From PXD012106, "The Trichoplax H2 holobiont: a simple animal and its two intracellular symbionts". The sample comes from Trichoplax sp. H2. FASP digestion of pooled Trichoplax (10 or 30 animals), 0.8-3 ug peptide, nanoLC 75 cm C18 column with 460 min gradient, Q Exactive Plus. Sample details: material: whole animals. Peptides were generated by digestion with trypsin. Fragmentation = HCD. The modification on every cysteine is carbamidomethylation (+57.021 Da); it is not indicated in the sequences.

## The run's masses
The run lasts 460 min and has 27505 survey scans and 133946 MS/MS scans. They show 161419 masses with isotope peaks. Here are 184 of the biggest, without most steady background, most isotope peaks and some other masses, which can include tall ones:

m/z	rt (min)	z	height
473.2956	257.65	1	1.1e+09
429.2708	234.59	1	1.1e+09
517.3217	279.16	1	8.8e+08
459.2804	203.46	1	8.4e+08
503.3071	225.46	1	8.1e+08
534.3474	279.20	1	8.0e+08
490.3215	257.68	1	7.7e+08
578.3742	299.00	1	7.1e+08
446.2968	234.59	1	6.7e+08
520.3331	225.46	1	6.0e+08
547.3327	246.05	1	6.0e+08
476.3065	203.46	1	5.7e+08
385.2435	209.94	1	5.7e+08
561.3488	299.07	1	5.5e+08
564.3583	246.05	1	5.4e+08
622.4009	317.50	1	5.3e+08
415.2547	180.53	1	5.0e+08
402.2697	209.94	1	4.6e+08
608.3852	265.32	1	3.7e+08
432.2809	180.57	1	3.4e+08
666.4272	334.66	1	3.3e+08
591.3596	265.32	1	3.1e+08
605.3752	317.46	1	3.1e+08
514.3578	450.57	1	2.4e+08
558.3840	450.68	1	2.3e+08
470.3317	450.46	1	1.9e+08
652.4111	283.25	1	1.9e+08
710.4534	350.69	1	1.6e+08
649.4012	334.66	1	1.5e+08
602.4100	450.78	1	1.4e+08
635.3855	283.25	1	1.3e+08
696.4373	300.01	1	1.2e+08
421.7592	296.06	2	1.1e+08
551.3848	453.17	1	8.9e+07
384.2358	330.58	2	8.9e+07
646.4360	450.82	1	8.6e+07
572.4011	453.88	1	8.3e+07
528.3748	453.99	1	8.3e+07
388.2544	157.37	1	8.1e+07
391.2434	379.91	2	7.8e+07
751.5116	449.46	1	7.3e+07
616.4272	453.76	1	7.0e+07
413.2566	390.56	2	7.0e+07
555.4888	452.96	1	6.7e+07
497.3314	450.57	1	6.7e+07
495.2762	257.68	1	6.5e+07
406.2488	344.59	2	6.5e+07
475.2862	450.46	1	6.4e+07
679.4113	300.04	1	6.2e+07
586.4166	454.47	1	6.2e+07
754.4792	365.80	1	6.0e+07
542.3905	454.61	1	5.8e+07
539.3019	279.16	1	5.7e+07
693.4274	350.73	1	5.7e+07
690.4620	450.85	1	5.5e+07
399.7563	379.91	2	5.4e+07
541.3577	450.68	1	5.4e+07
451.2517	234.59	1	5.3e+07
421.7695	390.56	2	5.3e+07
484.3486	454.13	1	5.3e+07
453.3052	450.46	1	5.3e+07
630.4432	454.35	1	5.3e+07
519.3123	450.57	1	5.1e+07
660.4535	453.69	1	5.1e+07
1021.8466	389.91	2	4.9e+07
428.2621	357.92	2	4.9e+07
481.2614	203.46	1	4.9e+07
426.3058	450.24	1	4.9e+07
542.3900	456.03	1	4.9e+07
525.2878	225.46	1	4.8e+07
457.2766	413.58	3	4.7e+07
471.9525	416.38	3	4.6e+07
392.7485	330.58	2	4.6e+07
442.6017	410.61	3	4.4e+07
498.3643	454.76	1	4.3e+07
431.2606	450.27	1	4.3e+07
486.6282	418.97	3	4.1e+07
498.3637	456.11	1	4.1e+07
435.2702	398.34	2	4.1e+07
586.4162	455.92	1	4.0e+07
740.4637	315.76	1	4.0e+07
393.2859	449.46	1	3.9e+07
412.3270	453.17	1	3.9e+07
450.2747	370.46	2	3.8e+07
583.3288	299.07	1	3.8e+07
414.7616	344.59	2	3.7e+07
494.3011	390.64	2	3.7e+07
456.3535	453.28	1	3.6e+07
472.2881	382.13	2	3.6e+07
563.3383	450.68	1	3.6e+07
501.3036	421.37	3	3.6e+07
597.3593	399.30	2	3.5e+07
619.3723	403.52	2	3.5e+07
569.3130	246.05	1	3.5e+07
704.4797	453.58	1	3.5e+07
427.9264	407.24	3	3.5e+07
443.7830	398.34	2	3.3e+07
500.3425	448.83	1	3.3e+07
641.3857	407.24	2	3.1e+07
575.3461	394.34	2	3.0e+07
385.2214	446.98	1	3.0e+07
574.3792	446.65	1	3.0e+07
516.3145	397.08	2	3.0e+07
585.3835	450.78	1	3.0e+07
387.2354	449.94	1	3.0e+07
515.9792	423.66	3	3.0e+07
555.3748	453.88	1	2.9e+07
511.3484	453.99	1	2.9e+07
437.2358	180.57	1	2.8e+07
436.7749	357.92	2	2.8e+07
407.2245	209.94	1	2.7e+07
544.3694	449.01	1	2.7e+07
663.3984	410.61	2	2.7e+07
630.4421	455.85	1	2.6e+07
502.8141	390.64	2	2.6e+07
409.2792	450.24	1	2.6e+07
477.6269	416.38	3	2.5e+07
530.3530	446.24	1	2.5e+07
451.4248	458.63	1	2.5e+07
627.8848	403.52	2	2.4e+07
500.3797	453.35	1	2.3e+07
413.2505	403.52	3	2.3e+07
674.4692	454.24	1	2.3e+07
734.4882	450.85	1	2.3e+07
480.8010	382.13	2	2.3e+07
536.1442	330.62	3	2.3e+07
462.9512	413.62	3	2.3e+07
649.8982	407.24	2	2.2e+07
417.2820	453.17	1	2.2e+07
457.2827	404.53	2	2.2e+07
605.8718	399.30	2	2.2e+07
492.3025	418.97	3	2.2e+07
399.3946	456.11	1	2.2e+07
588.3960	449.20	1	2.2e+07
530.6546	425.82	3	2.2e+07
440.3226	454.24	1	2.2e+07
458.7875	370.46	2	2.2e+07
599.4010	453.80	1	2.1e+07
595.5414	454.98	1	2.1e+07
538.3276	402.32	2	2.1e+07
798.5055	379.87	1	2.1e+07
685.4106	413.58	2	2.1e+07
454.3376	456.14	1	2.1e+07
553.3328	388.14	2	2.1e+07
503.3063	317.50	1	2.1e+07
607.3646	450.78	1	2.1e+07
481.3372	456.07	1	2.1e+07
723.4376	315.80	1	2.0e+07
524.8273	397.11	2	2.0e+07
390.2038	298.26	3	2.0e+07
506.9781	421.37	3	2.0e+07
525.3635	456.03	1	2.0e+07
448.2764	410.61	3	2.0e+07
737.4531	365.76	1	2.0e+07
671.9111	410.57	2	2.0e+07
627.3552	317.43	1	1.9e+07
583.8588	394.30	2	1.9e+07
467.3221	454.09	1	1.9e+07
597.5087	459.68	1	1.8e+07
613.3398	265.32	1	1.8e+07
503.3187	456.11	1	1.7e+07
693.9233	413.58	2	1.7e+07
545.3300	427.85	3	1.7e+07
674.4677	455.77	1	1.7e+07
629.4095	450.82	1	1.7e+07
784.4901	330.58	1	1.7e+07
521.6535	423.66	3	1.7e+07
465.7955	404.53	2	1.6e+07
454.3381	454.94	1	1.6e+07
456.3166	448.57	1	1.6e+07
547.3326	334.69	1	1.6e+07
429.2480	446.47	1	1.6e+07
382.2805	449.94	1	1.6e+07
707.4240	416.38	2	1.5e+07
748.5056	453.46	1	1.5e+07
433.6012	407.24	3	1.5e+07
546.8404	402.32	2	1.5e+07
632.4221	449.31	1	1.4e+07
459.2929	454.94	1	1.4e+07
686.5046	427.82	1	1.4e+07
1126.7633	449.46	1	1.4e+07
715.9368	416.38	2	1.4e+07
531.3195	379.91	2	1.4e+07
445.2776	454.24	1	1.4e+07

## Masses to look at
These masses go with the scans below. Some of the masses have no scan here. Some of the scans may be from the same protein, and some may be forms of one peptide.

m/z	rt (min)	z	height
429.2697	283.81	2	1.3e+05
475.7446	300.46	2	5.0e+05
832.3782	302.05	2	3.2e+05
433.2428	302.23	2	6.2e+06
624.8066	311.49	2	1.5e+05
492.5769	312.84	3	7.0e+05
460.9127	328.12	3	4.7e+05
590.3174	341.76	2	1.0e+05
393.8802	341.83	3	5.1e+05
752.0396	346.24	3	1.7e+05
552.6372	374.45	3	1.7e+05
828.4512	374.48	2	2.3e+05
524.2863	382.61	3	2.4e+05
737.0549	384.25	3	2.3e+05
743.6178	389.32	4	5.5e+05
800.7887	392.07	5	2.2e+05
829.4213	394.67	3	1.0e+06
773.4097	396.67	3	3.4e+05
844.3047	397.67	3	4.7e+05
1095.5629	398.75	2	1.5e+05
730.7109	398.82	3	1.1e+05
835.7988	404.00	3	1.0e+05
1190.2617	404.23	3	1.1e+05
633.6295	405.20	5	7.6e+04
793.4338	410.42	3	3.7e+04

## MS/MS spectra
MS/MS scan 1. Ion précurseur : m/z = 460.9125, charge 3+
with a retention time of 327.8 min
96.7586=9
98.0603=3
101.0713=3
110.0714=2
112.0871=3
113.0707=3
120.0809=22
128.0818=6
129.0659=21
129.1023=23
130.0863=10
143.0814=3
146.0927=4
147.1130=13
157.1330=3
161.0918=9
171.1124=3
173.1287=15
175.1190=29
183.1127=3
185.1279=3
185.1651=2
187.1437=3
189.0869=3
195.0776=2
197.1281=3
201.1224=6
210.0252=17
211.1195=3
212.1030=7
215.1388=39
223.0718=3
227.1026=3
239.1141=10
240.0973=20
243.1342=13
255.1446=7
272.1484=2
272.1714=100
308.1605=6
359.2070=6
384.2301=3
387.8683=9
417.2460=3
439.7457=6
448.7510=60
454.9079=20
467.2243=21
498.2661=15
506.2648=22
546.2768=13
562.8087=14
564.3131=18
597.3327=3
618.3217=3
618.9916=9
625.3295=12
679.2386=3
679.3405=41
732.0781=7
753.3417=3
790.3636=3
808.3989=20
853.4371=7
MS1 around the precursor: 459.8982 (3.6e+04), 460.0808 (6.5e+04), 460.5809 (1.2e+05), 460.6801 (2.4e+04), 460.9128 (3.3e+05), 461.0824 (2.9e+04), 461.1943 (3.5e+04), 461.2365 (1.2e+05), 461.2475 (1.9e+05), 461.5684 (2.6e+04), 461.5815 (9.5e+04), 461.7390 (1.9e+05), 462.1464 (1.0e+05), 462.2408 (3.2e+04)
Fragment assignments: none made
Putative peptide: unidentified

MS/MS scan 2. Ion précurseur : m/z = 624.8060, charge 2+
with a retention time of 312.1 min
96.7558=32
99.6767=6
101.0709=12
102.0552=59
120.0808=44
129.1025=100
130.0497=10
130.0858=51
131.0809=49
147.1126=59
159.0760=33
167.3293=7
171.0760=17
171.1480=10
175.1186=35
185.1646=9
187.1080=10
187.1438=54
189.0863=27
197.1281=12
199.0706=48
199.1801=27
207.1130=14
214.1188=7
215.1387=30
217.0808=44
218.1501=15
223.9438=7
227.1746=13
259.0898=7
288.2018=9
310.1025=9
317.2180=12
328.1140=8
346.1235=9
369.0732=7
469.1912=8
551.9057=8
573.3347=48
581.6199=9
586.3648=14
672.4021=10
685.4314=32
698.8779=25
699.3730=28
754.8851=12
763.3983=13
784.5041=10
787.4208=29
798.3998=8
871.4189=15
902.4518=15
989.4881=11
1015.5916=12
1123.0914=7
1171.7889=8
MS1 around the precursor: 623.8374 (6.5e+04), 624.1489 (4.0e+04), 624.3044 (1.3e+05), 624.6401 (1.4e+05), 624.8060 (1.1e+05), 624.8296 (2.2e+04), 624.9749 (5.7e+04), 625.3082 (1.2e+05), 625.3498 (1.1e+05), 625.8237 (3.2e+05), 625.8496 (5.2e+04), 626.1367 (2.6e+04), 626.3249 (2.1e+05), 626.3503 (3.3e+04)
Fragment assignments:
y1 175.1186
y2 288.2018
y5 573.3347
y6 672.4021
y8 902.4518
y9 989.4881
b2 159.0760
a2 131.0809
Putative peptide: SATSDDVGDILR
Conf.: 0.99
Other possibilities: none in contention
Protein: N-acetyltransferase domain-containing protein (TRIADDRAFT_51268, B3RI51, Trichoplax adhaerens)
Probably mixed in: FSGSSVVIVAQR [z=2] - y5 586.3648, y6 685.4314, y7 784.5041, y10 1015.5916

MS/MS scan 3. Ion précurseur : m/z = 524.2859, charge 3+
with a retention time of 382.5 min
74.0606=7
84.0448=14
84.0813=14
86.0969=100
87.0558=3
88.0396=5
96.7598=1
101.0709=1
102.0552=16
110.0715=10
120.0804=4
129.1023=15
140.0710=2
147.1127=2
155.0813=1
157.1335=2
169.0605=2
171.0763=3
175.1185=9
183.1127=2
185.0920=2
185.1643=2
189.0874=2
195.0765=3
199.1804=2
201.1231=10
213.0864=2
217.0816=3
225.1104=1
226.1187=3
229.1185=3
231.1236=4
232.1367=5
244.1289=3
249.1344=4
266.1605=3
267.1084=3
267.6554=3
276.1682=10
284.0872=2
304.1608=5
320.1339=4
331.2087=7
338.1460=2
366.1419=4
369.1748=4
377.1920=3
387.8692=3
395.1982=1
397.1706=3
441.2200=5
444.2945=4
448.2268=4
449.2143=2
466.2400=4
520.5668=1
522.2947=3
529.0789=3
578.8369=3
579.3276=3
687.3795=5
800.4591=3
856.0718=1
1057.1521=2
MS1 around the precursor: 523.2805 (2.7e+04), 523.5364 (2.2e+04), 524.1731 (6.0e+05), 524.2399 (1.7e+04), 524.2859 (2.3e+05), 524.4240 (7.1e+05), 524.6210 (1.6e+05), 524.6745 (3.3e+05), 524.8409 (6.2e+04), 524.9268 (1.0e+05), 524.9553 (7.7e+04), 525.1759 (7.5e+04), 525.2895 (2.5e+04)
Fragment assignments:
y1 175.1185
y3 331.2087
y4 444.2945
y6 687.3795
y7 800.4591
y9++ 522.2947
y10++ 578.8369
b2-H2O 169.0605
b3-H2O 284.0872
b4-H2O 397.1706
b7-H2O++ 377.1920
a1 102.0552
internal DL-CO 201.1231
internal DL 229.1185
internal DK 244.1289
imm(E-H2O) 84.0448
imm(K-NH3) 84.0813
imm(L/I) 86.0969
imm(N) 87.0558
imm(D) 88.0396
Putative peptide: EGDLIDKLNEIGVR
Conf.: 0.99
Other possibilities: none in contention
Protein: Glutaredoxin-related protein 5, mitochondrial (TRIADDRAFT_17368, B3S569, Trichoplax adhaerens)

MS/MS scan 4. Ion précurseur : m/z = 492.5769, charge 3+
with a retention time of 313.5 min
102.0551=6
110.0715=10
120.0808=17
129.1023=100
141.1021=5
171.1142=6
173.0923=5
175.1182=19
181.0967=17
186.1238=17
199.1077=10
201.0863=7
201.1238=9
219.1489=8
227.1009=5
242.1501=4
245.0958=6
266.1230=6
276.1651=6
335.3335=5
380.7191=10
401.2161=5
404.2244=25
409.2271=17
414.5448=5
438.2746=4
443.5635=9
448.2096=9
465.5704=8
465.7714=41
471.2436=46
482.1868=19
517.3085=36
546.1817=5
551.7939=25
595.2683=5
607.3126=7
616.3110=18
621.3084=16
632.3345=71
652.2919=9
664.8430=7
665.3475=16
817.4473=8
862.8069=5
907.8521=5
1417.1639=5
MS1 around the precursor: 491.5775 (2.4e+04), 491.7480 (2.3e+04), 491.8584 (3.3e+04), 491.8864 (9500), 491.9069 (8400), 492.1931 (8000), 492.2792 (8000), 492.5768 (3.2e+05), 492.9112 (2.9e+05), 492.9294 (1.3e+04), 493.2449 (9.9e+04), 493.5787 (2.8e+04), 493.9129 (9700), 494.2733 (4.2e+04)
Fragment assignments:
y1 175.1182
y2 276.1651
y3 404.2244
y4 517.3085
y5 632.3345
y6++ 380.7191
y7 817.4473
y7++ 409.2271
y8++ 465.7714
y10++ 551.7939
y11++ 616.3110
y12++ 664.8430
y12+++ 443.5635
b2 245.0958
b5 546.1817
y11-H2O++ 607.3126
b2-CH4SO 181.0967
b5-CH4SO 482.1868
b6-CH4SO 595.2683
b7-CH4SO 652.2919
prec-CH4SO+++ 471.2436
internal LG 171.1142
internal GK 186.1238
internal PE-CO 199.1077
internal PE 227.1009
internal IQ 242.1501
imm(E) 102.0551
Putative peptide: M[Oxidation]PEGDLGKDIQTR
Conf.: 0.99
Other possibilities: none in contention
Protein: Eukaryotic translation initiation factor 5A (TRIADDRAFT_27257, B3RZU6, Trichoplax adhaerens)

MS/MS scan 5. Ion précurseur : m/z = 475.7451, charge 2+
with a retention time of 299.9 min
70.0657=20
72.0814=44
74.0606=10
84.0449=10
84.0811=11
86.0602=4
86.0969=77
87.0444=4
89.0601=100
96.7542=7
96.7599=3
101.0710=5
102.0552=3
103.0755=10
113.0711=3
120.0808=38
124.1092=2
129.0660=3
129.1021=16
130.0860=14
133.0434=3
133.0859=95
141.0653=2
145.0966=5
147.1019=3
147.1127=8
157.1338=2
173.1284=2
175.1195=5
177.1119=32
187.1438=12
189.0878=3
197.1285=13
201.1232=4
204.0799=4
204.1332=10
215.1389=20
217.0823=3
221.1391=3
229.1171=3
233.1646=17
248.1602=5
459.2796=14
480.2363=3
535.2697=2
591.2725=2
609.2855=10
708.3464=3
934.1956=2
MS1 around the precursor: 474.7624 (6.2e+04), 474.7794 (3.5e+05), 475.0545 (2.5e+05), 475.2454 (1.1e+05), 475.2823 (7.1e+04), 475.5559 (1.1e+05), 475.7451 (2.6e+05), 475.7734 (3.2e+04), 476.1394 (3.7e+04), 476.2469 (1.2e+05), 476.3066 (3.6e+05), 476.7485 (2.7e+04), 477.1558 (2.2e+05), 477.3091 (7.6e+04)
Fragment assignments:
y1 147.1127
y2 204.1332
y4 480.2363
y5 609.2855
y6 708.3464
y1-H2O 129.1021
y1-NH3 130.0860
y5-H2O 591.2725
a1 102.0552
a2 215.1389
imm(V) 72.0814
imm(E-H2O) 84.0449
imm(K-NH3) 84.0811
imm(L/I) 86.0969
imm(F) 120.0808
Putative peptide: EIVEEFGK
Conf.: 0.90
Other possibilities: none in contention
Protein: Choline/carnitine acyltransferase domain-containing protein (TRIADDRAFT_21352, B3RPE6, Trichoplax adhaerens)

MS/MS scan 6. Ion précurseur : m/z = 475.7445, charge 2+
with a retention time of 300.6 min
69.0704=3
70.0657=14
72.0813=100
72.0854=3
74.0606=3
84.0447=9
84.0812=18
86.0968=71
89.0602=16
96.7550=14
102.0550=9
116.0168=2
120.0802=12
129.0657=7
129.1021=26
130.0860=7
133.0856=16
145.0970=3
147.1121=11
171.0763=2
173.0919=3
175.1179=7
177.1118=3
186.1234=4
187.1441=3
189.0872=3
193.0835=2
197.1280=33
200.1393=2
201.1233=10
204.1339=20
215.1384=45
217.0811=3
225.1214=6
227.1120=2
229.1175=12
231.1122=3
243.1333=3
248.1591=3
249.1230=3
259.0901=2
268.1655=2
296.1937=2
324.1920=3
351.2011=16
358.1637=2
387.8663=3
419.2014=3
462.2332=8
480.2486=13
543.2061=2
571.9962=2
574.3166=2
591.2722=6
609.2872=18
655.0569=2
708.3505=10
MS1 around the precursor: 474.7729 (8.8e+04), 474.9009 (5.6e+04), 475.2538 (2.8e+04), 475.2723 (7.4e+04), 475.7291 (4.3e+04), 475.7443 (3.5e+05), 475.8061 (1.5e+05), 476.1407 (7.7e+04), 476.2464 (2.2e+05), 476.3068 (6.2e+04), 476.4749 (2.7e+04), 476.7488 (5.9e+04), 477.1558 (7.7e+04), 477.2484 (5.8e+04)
The same precursor as scan 5. Recurring here: scan 5's y1, y2, y4, y5 and y6.
Fragment assignments:
y1 147.1121
y2 204.1339
y3 351.2011
y4 480.2486
y5 609.2872
y6 708.3505
b2 243.1333
y1-H2O 129.1021
y1-NH3 130.0860
y2-H2O 186.1234
y4-H2O 462.2332
y5-H2O 591.2722
b2-H2O 225.1214
b3-H2O 324.1920
a1 102.0550
a2 215.1384
internal VE-CO 201.1233
internal VE 229.1175
internal EE 259.0901
imm(V) 72.0813
imm(E-H2O) 84.0447
imm(K-NH3) 84.0812
imm(L/I) 86.0968
imm(F) 120.0802
Putative peptide: EIVEEFGK
Conf.: 0.99
Other possibilities: none in contention
Protein: Choline/carnitine acyltransferase domain-containing protein (TRIADDRAFT_21352, B3RPE6, Trichoplax adhaerens)

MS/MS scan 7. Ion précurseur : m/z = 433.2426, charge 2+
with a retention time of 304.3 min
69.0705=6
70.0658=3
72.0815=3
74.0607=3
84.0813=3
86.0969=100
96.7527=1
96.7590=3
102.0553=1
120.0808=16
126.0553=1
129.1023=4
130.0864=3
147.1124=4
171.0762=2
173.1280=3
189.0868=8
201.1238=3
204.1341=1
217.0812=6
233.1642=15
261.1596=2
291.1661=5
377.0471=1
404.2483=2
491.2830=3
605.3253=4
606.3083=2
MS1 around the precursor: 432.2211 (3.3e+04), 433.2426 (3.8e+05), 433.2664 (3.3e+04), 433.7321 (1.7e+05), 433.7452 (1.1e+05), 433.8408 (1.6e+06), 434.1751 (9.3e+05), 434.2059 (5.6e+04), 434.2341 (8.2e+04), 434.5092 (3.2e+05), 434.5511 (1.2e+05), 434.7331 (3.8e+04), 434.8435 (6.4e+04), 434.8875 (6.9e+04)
Fragment assignments:
y1 147.1124
y2 204.1341
y3 291.1661
y4 404.2483
y1-H2O 129.1023
y1-NH3 130.0864
internal LS-CO 173.1280
internal LS 201.1238
imm(K-NH3) 84.0813
imm(L/I) 86.0969
Putative peptide: LYANLSGK
Conf.: 0.70
Other possibilities: none in contention
Protein: Probable proline--tRNA ligase, mitochondrial (TRIADDRAFT_9363, B3SFE8, Trichoplax adhaerens), if the peptide is right

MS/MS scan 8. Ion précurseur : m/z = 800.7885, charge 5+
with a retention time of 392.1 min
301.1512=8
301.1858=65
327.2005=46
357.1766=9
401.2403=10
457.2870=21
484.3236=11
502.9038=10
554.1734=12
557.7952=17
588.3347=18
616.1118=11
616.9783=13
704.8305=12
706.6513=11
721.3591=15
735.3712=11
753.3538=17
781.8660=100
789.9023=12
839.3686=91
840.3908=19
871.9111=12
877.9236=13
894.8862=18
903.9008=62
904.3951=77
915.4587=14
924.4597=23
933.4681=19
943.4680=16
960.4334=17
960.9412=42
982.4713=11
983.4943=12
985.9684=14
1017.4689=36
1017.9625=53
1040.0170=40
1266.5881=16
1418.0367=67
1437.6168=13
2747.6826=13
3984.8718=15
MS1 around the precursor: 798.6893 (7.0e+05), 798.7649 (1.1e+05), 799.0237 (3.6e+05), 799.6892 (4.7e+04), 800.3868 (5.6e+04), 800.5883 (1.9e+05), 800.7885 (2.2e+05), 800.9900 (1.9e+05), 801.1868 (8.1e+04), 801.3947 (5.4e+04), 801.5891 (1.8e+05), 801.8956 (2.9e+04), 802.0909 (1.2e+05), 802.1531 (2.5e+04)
Fragment assignments: none made
Putative peptide: no reliable match

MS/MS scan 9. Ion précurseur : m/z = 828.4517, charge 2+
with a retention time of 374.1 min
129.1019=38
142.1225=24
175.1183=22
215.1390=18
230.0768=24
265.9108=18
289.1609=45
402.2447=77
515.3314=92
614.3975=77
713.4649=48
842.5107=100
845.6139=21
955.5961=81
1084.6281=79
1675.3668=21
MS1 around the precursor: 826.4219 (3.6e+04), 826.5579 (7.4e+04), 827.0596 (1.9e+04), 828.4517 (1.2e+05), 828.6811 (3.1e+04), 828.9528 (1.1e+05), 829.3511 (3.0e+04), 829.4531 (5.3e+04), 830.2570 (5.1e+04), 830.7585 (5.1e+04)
Fragment assignments:
y1 175.1183
y2 289.1609
y3 402.2447
y4 515.3314
y5 614.3975
y6 713.4649
y7 842.5107
y8 955.5961
y9 1084.6281
b2 215.1390
internal DN 230.0768
Putative peptide: LTDNQELEVVLLNR
Conf.: 0.99
Other possibilities: none in contention
Protein: Uncharacterized protein (TRIADDRAFT_53777, B3RQ50, Trichoplax adhaerens)

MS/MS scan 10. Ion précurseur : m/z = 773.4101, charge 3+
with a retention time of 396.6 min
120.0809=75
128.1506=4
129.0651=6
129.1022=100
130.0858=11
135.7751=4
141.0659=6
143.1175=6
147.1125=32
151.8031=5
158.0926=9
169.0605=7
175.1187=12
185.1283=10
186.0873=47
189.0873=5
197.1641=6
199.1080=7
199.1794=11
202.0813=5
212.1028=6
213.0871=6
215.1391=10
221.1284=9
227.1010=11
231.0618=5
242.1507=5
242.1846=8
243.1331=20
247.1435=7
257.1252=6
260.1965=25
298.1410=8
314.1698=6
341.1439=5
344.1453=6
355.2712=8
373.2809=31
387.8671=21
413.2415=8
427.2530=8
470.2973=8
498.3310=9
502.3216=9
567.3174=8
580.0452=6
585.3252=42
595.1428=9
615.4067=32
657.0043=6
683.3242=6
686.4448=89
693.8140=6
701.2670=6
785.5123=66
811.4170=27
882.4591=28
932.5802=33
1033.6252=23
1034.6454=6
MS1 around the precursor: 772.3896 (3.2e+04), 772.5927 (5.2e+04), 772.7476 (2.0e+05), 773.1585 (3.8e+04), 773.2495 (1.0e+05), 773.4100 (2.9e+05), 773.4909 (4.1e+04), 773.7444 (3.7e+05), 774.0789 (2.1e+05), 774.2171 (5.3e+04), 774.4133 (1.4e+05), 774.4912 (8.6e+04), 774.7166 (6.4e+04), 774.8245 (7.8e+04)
Fragment assignments:
y1 147.1125
y2 260.1965
y3 373.2809
y4 502.3216
y5 615.4067
y6 686.4448
y7 785.5123
y8 932.5802
y9 1033.6252
b2 242.1846
b3 355.2712
b4 470.2973
b5 585.3252
b7 811.4170
b8 882.4591
b13++ 693.8140
y1-H2O 129.1022
y1-NH3 130.0858
b5-H2O 567.3174
internal AL 185.1283
internal PE-CO 199.1080
internal SN 202.0813
internal DP 213.0871
internal LE-CO 215.1391
internal PE 227.1010
internal DD 231.0618
internal LE 243.1331
internal FV 247.1435
internal PEA 298.1410
internal ALE 314.1698
internal LDD 344.1453
internal VALE 413.2415
internal ALEL 427.2530
imm(F) 120.0809
Putative peptide: KILDDPEASSNDTFVALELLK
Conf.: 0.99
Other possibilities: none in contention
Protein: fumarate hydratase (TRIADDRAFT_50429, B3S033, Trichoplax adhaerens)

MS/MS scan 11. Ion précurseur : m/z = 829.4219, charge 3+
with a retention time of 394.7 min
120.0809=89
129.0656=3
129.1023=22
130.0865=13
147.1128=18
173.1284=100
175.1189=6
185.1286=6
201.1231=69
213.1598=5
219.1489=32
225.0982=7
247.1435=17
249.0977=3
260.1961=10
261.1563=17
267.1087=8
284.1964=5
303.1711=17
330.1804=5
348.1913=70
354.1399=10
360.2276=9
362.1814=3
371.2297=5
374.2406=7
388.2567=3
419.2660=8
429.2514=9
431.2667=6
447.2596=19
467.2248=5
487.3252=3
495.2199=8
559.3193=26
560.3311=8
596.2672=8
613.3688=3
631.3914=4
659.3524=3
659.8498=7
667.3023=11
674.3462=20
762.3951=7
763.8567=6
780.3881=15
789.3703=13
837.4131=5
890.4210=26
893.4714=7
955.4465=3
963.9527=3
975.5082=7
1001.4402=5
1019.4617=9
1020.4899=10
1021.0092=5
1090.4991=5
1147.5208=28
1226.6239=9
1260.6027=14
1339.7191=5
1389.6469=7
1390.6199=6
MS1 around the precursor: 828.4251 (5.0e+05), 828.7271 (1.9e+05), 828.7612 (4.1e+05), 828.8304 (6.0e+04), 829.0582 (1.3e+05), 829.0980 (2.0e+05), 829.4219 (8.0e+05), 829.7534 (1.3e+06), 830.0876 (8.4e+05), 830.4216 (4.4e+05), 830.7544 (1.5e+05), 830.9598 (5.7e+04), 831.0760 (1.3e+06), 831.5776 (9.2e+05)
Fragment assignments:
y1 147.1128
y2 260.1961
y3 388.2567
y5 559.3193
y6 674.3462
y7 789.3703
y8 890.4210
y9 1019.4617
y10 1090.4991
y11 1147.5208
y12 1260.6027
y13 1389.6469
y14++ 763.8567
y18++ 963.9527
y19++ 1020.4899
b2 201.1231
b3 348.1913
b4 447.2596
b12 1339.7191
y1-H2O 129.1023
y1-NH3 130.0865
y3-NH3 371.2297
b3-H2O 330.1804
b4-H2O 429.2514
b6-H2O 613.3688
a2 173.1284
a4 419.2660
internal GA 129.0656
internal LA 185.1286
internal VL 213.1598
internal FV-CO 219.1489
internal SH 225.0982
internal FV 247.1435
internal HE-H2O 249.0977
internal HE 267.1087
internal VLA 284.1964
internal ESH 354.1399
internal LFV 360.2276
internal FVLA 431.2667
internal IESH 467.2248
imm(F) 120.0809
Putative peptide: SLFVLAIESHELGAETDDGNQIK
Conf.: 0.99
Other possibilities: none in contention
Protein: Choline/carnitine acyltransferase domain-containing protein (TRIADDRAFT_21352, B3RPE6, Trichoplax adhaerens)
Probably mixed in: DIEHIEEGDEPREFWDILGGK [z=3] - y3 261.1563, y4 374.2406, y5 487.3252, b4 495.2199

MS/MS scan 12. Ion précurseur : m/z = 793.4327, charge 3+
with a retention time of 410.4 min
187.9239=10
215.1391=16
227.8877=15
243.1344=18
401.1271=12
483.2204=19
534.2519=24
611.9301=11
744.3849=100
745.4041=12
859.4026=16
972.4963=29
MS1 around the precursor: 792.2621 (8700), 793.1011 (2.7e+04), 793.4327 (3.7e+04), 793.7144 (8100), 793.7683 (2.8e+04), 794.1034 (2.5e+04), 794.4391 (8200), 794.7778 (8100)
Fragment assignments:
y6 534.2519
y8 744.3849
y9 859.4026
y10 972.4963
b2 243.1344
a2 215.1391
internal PNGVD 483.2204
Putative peptide: ELLLLEPNGVDLVLDPLGGADSK as its M+1 isotope
Conf.: 0.55
Other possibilities: ELLLLEPN[Deamidated]GVDLVLDPLGGADSK (0.05)
The 1 Da shift has two readings: isotope or deamidation.
Protein: Enoyl reductase (ER) domain-containing protein (TRIADDRAFT_13142, B3S5H8, Trichoplax adhaerens), if the peptide is right

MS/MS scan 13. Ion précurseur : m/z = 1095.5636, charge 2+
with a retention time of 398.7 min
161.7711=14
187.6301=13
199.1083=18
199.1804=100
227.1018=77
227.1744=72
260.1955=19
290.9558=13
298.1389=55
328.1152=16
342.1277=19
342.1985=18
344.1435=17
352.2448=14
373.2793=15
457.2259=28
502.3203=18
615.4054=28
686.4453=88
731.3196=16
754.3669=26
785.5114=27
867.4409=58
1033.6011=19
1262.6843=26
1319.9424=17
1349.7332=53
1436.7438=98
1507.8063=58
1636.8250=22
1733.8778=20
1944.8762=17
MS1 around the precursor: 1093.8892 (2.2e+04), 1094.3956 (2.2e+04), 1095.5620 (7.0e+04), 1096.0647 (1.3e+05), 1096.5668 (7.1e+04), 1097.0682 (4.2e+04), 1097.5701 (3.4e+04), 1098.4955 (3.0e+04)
Compared with scan 10, the neutral mass is about 128.10 Da lighter. Shared peaks include scan 10's y2, y3, y4, y5, y6 and y7. Shifted by that mass: scan 10's b3 to 227.1744 (b2 here), b4 to 342.1985 (b3 here), b5 to 457.2259 (b4 here), b8 to 754.3669 (b7 here).
Fragment assignments:
y2 260.1955
y3 373.2793
y4 502.3203
y5 615.4054
y6 686.4453
y7 785.5114
y11 1262.6843
y12 1349.7332
y13 1436.7438
y14 1507.8063
y15 1636.8250
y16 1733.8778
y16++ 867.4409
b2 227.1744
b3 342.1985
b4 457.2259
b7 754.3669
a2 199.1804
internal PE-CO 199.1083
internal PE 227.1018
internal PEA 298.1389
internal DPE 342.1277
internal LDD 344.1435
Putative peptide: ILDDPEASSNDTFVALELLK
Conf.: 0.99
Other possibilities: none in contention
Protein: fumarate hydratase (TRIADDRAFT_50429, B3S033, Trichoplax adhaerens)

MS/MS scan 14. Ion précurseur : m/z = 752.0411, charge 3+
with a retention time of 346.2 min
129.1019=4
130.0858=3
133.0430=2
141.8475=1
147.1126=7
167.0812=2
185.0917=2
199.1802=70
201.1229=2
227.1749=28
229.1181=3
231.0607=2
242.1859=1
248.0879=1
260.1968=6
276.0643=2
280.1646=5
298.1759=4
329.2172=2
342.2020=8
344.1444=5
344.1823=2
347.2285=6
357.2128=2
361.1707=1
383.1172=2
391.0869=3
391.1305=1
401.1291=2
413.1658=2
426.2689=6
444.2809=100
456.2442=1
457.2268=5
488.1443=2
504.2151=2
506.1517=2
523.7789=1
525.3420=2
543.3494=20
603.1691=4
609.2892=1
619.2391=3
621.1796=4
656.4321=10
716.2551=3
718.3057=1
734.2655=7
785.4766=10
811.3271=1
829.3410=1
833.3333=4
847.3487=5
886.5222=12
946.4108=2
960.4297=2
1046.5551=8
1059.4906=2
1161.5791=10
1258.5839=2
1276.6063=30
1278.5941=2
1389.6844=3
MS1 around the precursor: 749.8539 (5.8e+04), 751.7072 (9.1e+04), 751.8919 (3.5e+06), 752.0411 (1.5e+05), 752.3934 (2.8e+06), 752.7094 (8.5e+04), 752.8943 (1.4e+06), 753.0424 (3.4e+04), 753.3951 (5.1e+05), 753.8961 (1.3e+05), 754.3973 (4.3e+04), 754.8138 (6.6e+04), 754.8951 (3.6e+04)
Fragment assignments:
y1 147.1126
y3 347.2285
y12 1389.6844
y1-H2O 129.1019
y1-NH3 130.0858
y3-H2O 329.2172
Putative peptide: KDHNEIQNNEFDPVNLISK
Conf.: 0.40
Other possibilities: none in contention
Protein: EDR1/CTR1/ARMC3-like peptidase-like domain-containing protein (TRIADDRAFT_57401, B3RZC4, Trichoplax adhaerens), if the peptide is right
Probably mixed in: ILDDCTEIVPSLK [z=2] - b2 227.1749, y2 260.1968, b3 342.2020, y4 444.2809, b4 457.2268, y5 543.3494, y6 656.4321, b6 718.3057, y7 785.4766, b7 847.3487, y8 886.5222, b8 960.4297, y9 1046.5551, y10 1161.5791, y11 1276.6063

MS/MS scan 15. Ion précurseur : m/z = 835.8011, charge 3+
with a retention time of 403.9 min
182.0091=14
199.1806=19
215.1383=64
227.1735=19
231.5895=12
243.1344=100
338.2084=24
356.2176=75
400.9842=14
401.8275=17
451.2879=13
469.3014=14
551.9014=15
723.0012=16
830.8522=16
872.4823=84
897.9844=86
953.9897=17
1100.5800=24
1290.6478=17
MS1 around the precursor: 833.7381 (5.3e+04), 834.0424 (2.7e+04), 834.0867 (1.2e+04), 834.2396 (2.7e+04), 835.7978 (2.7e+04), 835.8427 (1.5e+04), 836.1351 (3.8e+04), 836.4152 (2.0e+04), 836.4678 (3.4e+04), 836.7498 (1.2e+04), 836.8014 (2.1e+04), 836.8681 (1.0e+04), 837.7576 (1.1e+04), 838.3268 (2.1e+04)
Fragment assignments:
y9 872.4823
y18++ 897.9844
b2 243.1344
b3 356.2176
b4 469.3014
y19-NH3++ 953.9897
b3-H2O 338.2084
b4-H2O 451.2879
a2 215.1383
internal LL-CO 199.1806
internal LL 227.1735
Putative peptide: ELLLLEPNGVDLVLDPLGGADSKK
Conf.: 0.90
Other possibilities: none in contention
Protein: Enoyl reductase (ER) domain-containing protein (TRIADDRAFT_13142, B3S5H8, Trichoplax adhaerens)

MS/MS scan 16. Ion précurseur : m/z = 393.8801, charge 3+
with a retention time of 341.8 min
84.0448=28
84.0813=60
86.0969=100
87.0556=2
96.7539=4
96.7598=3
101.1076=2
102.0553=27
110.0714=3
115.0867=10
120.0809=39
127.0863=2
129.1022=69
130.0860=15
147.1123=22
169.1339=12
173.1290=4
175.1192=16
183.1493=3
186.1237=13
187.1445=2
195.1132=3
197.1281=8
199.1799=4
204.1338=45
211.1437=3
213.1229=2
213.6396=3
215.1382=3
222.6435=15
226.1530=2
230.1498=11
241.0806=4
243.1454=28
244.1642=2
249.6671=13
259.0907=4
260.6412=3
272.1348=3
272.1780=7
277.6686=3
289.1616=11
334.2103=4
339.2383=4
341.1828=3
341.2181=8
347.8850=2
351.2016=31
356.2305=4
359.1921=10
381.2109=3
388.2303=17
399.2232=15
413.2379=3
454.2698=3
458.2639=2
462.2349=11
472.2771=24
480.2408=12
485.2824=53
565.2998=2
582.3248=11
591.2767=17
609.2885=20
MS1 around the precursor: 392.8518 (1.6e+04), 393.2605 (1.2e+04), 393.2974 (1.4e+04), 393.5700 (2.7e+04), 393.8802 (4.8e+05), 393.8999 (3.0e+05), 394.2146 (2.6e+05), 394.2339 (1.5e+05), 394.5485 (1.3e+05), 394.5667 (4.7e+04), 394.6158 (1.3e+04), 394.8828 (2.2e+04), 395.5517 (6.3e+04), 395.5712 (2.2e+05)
Compared with scan 5, the neutral mass is about 229.14 Da heavier. Shared peaks include scan 5's y1, y2, y4 and y5.
Fragment assignments:
y1 147.1123
y2 204.1338
y3 351.2016
y4 480.2408
y5 609.2885
b2 230.1498
b3 359.1921
b4 472.2771
y1-H2O 129.1022
y1-NH3 130.0860
y2-H2O 186.1237
y4-H2O 462.2349
y5-H2O 591.2767
b2-NH3 213.1229
b3-H2O 341.1828
b4-H2O 454.2698
internal EE-H2O 241.0806
internal EE 259.0907
imm(E-H2O) 84.0448
imm(K-NH3) 84.0813
imm(L/I) 86.0969
imm(K) 101.1076
imm(E) 102.0553
imm(F) 120.0809
Putative peptide: TKEIVEEFGK
Conf.: 0.99
Other possibilities: none in contention
Protein: Choline/carnitine acyltransferase domain-containing protein (TRIADDRAFT_21352, B3RPE6, Trichoplax adhaerens)

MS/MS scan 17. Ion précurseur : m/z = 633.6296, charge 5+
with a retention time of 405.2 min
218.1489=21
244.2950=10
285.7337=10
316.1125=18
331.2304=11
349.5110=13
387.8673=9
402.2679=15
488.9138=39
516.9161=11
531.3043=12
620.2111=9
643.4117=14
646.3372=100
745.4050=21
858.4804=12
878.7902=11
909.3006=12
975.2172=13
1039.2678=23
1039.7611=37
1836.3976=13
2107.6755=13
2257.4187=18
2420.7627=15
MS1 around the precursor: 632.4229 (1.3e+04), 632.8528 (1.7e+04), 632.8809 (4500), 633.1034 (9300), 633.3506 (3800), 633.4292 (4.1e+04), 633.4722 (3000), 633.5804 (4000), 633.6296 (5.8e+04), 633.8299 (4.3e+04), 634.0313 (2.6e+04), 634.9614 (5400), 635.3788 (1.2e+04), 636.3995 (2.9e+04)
Fragment assignments: none made
Putative peptide: no peptide assigned

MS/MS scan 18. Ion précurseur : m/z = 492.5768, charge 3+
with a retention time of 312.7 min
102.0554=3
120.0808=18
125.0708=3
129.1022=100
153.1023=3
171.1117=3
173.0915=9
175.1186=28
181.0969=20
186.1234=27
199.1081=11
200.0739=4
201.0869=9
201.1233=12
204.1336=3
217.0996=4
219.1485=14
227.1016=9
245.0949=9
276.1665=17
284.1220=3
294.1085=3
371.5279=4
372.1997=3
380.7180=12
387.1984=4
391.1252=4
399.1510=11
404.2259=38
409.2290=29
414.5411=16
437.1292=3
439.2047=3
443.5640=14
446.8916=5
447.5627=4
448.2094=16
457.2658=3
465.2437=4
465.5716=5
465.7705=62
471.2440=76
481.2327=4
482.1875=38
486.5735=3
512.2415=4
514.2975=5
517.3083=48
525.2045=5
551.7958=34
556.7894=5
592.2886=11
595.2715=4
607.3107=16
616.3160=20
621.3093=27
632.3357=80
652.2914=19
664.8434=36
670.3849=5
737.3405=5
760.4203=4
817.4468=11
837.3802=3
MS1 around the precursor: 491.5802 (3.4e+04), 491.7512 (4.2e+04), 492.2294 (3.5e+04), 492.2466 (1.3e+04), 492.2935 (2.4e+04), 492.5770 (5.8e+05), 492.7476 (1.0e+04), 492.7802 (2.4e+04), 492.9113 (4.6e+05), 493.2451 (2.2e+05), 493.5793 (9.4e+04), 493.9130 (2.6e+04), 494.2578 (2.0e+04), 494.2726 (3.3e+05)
The same precursor as scan 4. The peaks in common include that scan's y6++, y7, y7++, y8++, y10++, y11++, y12++ and y12+++.
Fragment assignments:
y1 175.1186
y2 276.1665
y3 404.2259
y4 517.3083
y5 632.3357
y6++ 380.7180
y7 817.4468
y7++ 409.2290
y8++ 465.7705
y10++ 551.7958
y11++ 616.3160
y12++ 664.8434
y12+++ 443.5640
b2 245.0949
y3-NH3 387.1984
y11-H2O++ 607.3107
b2-CH4SO 181.0969
b5-CH4SO 482.1875
b6-CH4SO 595.2715
b7-CH4SO 652.2914
a2 217.0996
prec-CH4SO+++ 471.2440
prec-H2O+++ 486.5735
internal LG 171.1117
internal GK 186.1234
internal PE-CO 199.1081
internal PE 227.1016
internal PEG 284.1220
internal PEGD 399.1510
imm(E) 102.0554
Putative peptide: M[Oxidation]PEGDLGKDIQTR
Conf.: 0.99
Other possibilities: none in contention
Protein: Eukaryotic translation initiation factor 5A (TRIADDRAFT_27257, B3RZU6, Trichoplax adhaerens)

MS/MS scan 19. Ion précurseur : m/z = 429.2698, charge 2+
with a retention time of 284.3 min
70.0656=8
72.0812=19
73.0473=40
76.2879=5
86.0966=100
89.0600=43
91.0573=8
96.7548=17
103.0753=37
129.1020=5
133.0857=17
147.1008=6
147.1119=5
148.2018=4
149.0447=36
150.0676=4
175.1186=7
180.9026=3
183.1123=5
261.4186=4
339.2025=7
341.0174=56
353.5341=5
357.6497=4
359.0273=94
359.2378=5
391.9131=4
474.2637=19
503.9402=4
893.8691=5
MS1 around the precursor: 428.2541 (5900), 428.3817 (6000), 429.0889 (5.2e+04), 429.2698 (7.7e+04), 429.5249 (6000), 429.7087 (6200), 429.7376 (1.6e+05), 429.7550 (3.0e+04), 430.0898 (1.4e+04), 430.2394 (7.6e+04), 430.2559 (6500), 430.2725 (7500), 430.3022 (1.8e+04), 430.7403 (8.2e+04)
Fragment assignments:
y1 175.1186
y3 359.2378
y4 474.2637
imm(V) 72.0812
imm(L/I) 86.0966
Putative peptide: KVRDAIR
Conf.: 0.55
Other possibilities: none in contention
Protein: G-protein coupled receptors family 2 profile 2 domain-containing protein (TRIADDRAFT_61907, B3SCB0, Trichoplax adhaerens), if the peptide is right

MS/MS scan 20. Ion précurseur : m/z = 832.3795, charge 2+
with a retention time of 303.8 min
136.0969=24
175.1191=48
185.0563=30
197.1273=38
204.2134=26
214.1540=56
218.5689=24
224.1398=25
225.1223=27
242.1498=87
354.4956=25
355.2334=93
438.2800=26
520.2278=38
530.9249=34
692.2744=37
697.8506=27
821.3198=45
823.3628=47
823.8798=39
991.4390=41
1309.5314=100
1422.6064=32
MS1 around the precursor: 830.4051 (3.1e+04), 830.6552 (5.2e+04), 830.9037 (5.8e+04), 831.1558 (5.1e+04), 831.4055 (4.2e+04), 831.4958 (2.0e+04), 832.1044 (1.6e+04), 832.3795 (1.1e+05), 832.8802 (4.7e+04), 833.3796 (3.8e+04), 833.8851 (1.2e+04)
Fragment assignments:
y1 175.1191
y4 520.2278
y6 692.2744
y7 821.3198
y12 1309.5314
y13 1422.6064
b2 242.1498
b3 355.2334
b2-H2O 224.1398
b2-NH3 225.1223
a2 214.1540
Putative peptide: QLLTGCGIEGDACNR
Conf.: 0.99
Other possibilities: none in contention
Protein: Choline/carnitine acyltransferase domain-containing protein (TRIADDRAFT_21352, B3RPE6, Trichoplax adhaerens)

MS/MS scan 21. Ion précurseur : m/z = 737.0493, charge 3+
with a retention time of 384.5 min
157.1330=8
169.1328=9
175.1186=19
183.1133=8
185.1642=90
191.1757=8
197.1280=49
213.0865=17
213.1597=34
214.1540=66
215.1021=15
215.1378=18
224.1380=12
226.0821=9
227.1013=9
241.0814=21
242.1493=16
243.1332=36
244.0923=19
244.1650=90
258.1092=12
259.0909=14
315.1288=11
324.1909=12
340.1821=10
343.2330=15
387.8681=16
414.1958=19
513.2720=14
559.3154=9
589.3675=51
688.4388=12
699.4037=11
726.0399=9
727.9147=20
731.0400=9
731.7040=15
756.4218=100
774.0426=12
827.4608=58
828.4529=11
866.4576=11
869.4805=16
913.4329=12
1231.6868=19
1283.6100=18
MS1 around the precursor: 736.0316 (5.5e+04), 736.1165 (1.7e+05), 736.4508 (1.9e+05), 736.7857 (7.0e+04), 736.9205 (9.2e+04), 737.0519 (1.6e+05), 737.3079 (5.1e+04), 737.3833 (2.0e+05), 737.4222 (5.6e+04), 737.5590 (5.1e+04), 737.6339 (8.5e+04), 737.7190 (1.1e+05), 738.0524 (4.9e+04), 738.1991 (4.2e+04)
Fragment assignments:
y2 244.1650
y3 343.2330
y7 699.4037
y8 756.4218
y9 827.4608
b3 242.1493
b12 1283.6100
b3-H2O 224.1380
a2 157.1330
a3 214.1540
prec-H2O+++ 731.0400
internal GEG-H2O 226.0821
internal GEG 244.0923
internal GEA 258.1092
internal AGGE 315.1288
internal GLEN 414.1958
Putative peptide: ALGEGLENQLEEVAGGEAVVPK
Conf.: 0.90
Other possibilities: none in contention
Protein: Uncharacterized protein (TRIADDRAFT_55968, B3RTL5, Trichoplax adhaerens)

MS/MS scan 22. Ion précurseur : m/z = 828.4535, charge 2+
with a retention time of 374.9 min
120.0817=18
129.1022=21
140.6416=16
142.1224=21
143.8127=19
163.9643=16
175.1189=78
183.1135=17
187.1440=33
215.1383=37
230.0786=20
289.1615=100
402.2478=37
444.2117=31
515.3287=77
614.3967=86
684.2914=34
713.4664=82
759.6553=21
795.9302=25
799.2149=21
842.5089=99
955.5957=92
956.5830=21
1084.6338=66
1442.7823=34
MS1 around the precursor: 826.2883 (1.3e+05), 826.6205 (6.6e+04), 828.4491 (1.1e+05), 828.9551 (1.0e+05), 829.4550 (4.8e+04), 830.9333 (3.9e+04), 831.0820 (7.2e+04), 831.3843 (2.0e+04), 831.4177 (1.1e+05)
Same precursor as scan 9. The peaks in common include that scan's y2, y3, y4, y5, y6, y7, y8 and y9.
Fragment assignments:
y1 175.1189
y2 289.1615
y3 402.2478
y4 515.3287
y5 614.3967
y6 713.4664
y7 842.5089
y8 955.5957
y9 1084.6338
b2 215.1383
b4 444.2117
b6-NH3 684.2914
a2 187.1440
internal DN 230.0786
Putative peptide: LTDNQELEVVLLNR
Conf.: 0.99
Other possibilities: none in contention
Protein: Uncharacterized protein (TRIADDRAFT_53777, B3RQ50, Trichoplax adhaerens)

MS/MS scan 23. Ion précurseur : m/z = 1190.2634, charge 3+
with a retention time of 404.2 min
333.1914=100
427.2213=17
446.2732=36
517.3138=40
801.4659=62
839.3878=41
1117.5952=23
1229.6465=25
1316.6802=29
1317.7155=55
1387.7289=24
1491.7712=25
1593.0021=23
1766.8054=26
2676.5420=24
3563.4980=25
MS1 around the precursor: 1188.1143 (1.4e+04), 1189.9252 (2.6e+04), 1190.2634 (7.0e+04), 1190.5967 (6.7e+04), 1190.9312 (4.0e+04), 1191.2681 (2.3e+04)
Fragment assignments:
y2 333.1914
y3 446.2732
y4 517.3138
y7 801.4659
y11 1229.6465
y12 1316.6802
y13 1387.7289
b8 839.3878
b14 1491.7712
internal PITD 427.2213
Putative peptide: ETLSGHDVPITDLISGESDTLASADELGNIAIWK as its M+1 isotope
Conf.: 0.90
Other possibilities: none in contention
Protein: WD repeat-containing protein 54 beta-propeller domain-containing protein (TRIADDRAFT_50926, B3S8T8, Trichoplax adhaerens)

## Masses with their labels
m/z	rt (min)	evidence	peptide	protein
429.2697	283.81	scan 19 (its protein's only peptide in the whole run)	KVRDAIR (uncertain)	G-protein coupled receptors family 2 profile 2 domain-containing protein (B3SCB0), if the peptide is right (rests on one peptide)
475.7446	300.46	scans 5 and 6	EIVEEFGK	Choline/carnitine acyltransferase domain-containing protein (B3RPE6)
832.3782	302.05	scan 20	QLLTGCGIEGDACNR	Choline/carnitine acyltransferase domain-containing protein (B3RPE6)
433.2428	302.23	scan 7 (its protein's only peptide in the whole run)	LYANLSGK (uncertain)	Probable proline--tRNA ligase, mitochondrial (B3SFE8), if the peptide is right (rests on one peptide)
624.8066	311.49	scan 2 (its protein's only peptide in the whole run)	SATSDDVGDILR	N-acetyltransferase domain-containing protein (B3RI51) (rests on one peptide)
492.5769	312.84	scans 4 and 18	M[Oxidation]PEGDLGKDIQTR	Eukaryotic translation initiation factor 5A (B3RZU6)
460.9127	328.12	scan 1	unknown	-
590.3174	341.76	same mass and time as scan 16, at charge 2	TKEIVEEFGK	Choline/carnitine acyltransferase domain-containing protein (B3RPE6)
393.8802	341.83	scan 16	TKEIVEEFGK	Choline/carnitine acyltransferase domain-containing protein (B3RPE6)
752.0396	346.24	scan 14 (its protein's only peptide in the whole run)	KDHNEIQNNEFDPVNLISK (only a guess)	EDR1/CTR1/ARMC3-like peptidase-like domain-containing protein (B3RZC4), if the peptide is right (rests on one peptide)
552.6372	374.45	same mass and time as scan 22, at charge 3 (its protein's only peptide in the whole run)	LTDNQELEVVLLNR	Uncharacterized protein (B3RQ50) (rests on one peptide)
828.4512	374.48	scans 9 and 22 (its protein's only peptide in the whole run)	LTDNQELEVVLLNR	Uncharacterized protein (B3RQ50) (rests on one peptide)
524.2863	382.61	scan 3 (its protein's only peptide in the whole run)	EGDLIDKLNEIGVR	Glutaredoxin-related protein 5, mitochondrial (B3S569) (rests on one peptide)
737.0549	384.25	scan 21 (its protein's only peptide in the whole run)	ALGEGLENQLEEVAGGEAVVPK	Uncharacterized protein (B3RTL5) (rests on one peptide)
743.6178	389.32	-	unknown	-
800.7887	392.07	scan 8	unknown	-
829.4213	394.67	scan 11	SLFVLAIESHELGAETDDGNQIK	Choline/carnitine acyltransferase domain-containing protein (B3RPE6)
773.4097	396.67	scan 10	KILDDPEASSNDTFVALELLK	fumarate hydratase (B3S033)
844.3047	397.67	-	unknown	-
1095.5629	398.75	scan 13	ILDDPEASSNDTFVALELLK	fumarate hydratase (B3S033)
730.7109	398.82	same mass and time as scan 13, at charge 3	ILDDPEASSNDTFVALELLK	fumarate hydratase (B3S033)
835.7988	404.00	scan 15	ELLLLEPNGVDLVLDPLGGADSKK	Enoyl reductase (ER) domain-containing protein (B3S5H8)
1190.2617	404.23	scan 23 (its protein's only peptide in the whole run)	ETLSGHDVPITDLISGESDTLASADELGNIAIWK as its M+1 isotope	WD repeat-containing protein 54 beta-propeller domain-containing protein (B3S8T8) (rests on one peptide)
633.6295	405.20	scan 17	unknown	-
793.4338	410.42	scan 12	ELLLLEPNGVDLVLDPLGGADSK as its M+1 isotope (uncertain)	Enoyl reductase (ER) domain-containing protein (B3S5H8), if the peptide is right

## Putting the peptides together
- Scans 5, 6, 11, 16 and 20: 4 peptides of Choline/carnitine acyltransferase domain-containing protein (TRIADDRAFT_21352, B3RPE6, Trichoplax adhaerens). These scans cover residues 43-52, 257-279 and 290-304 of its 603 residues.
- Scans 10 and 13: 2 peptides of fumarate hydratase (TRIADDRAFT_50429, B3S033, Trichoplax adhaerens). These scans cover residues 62-82 of its 530 residues.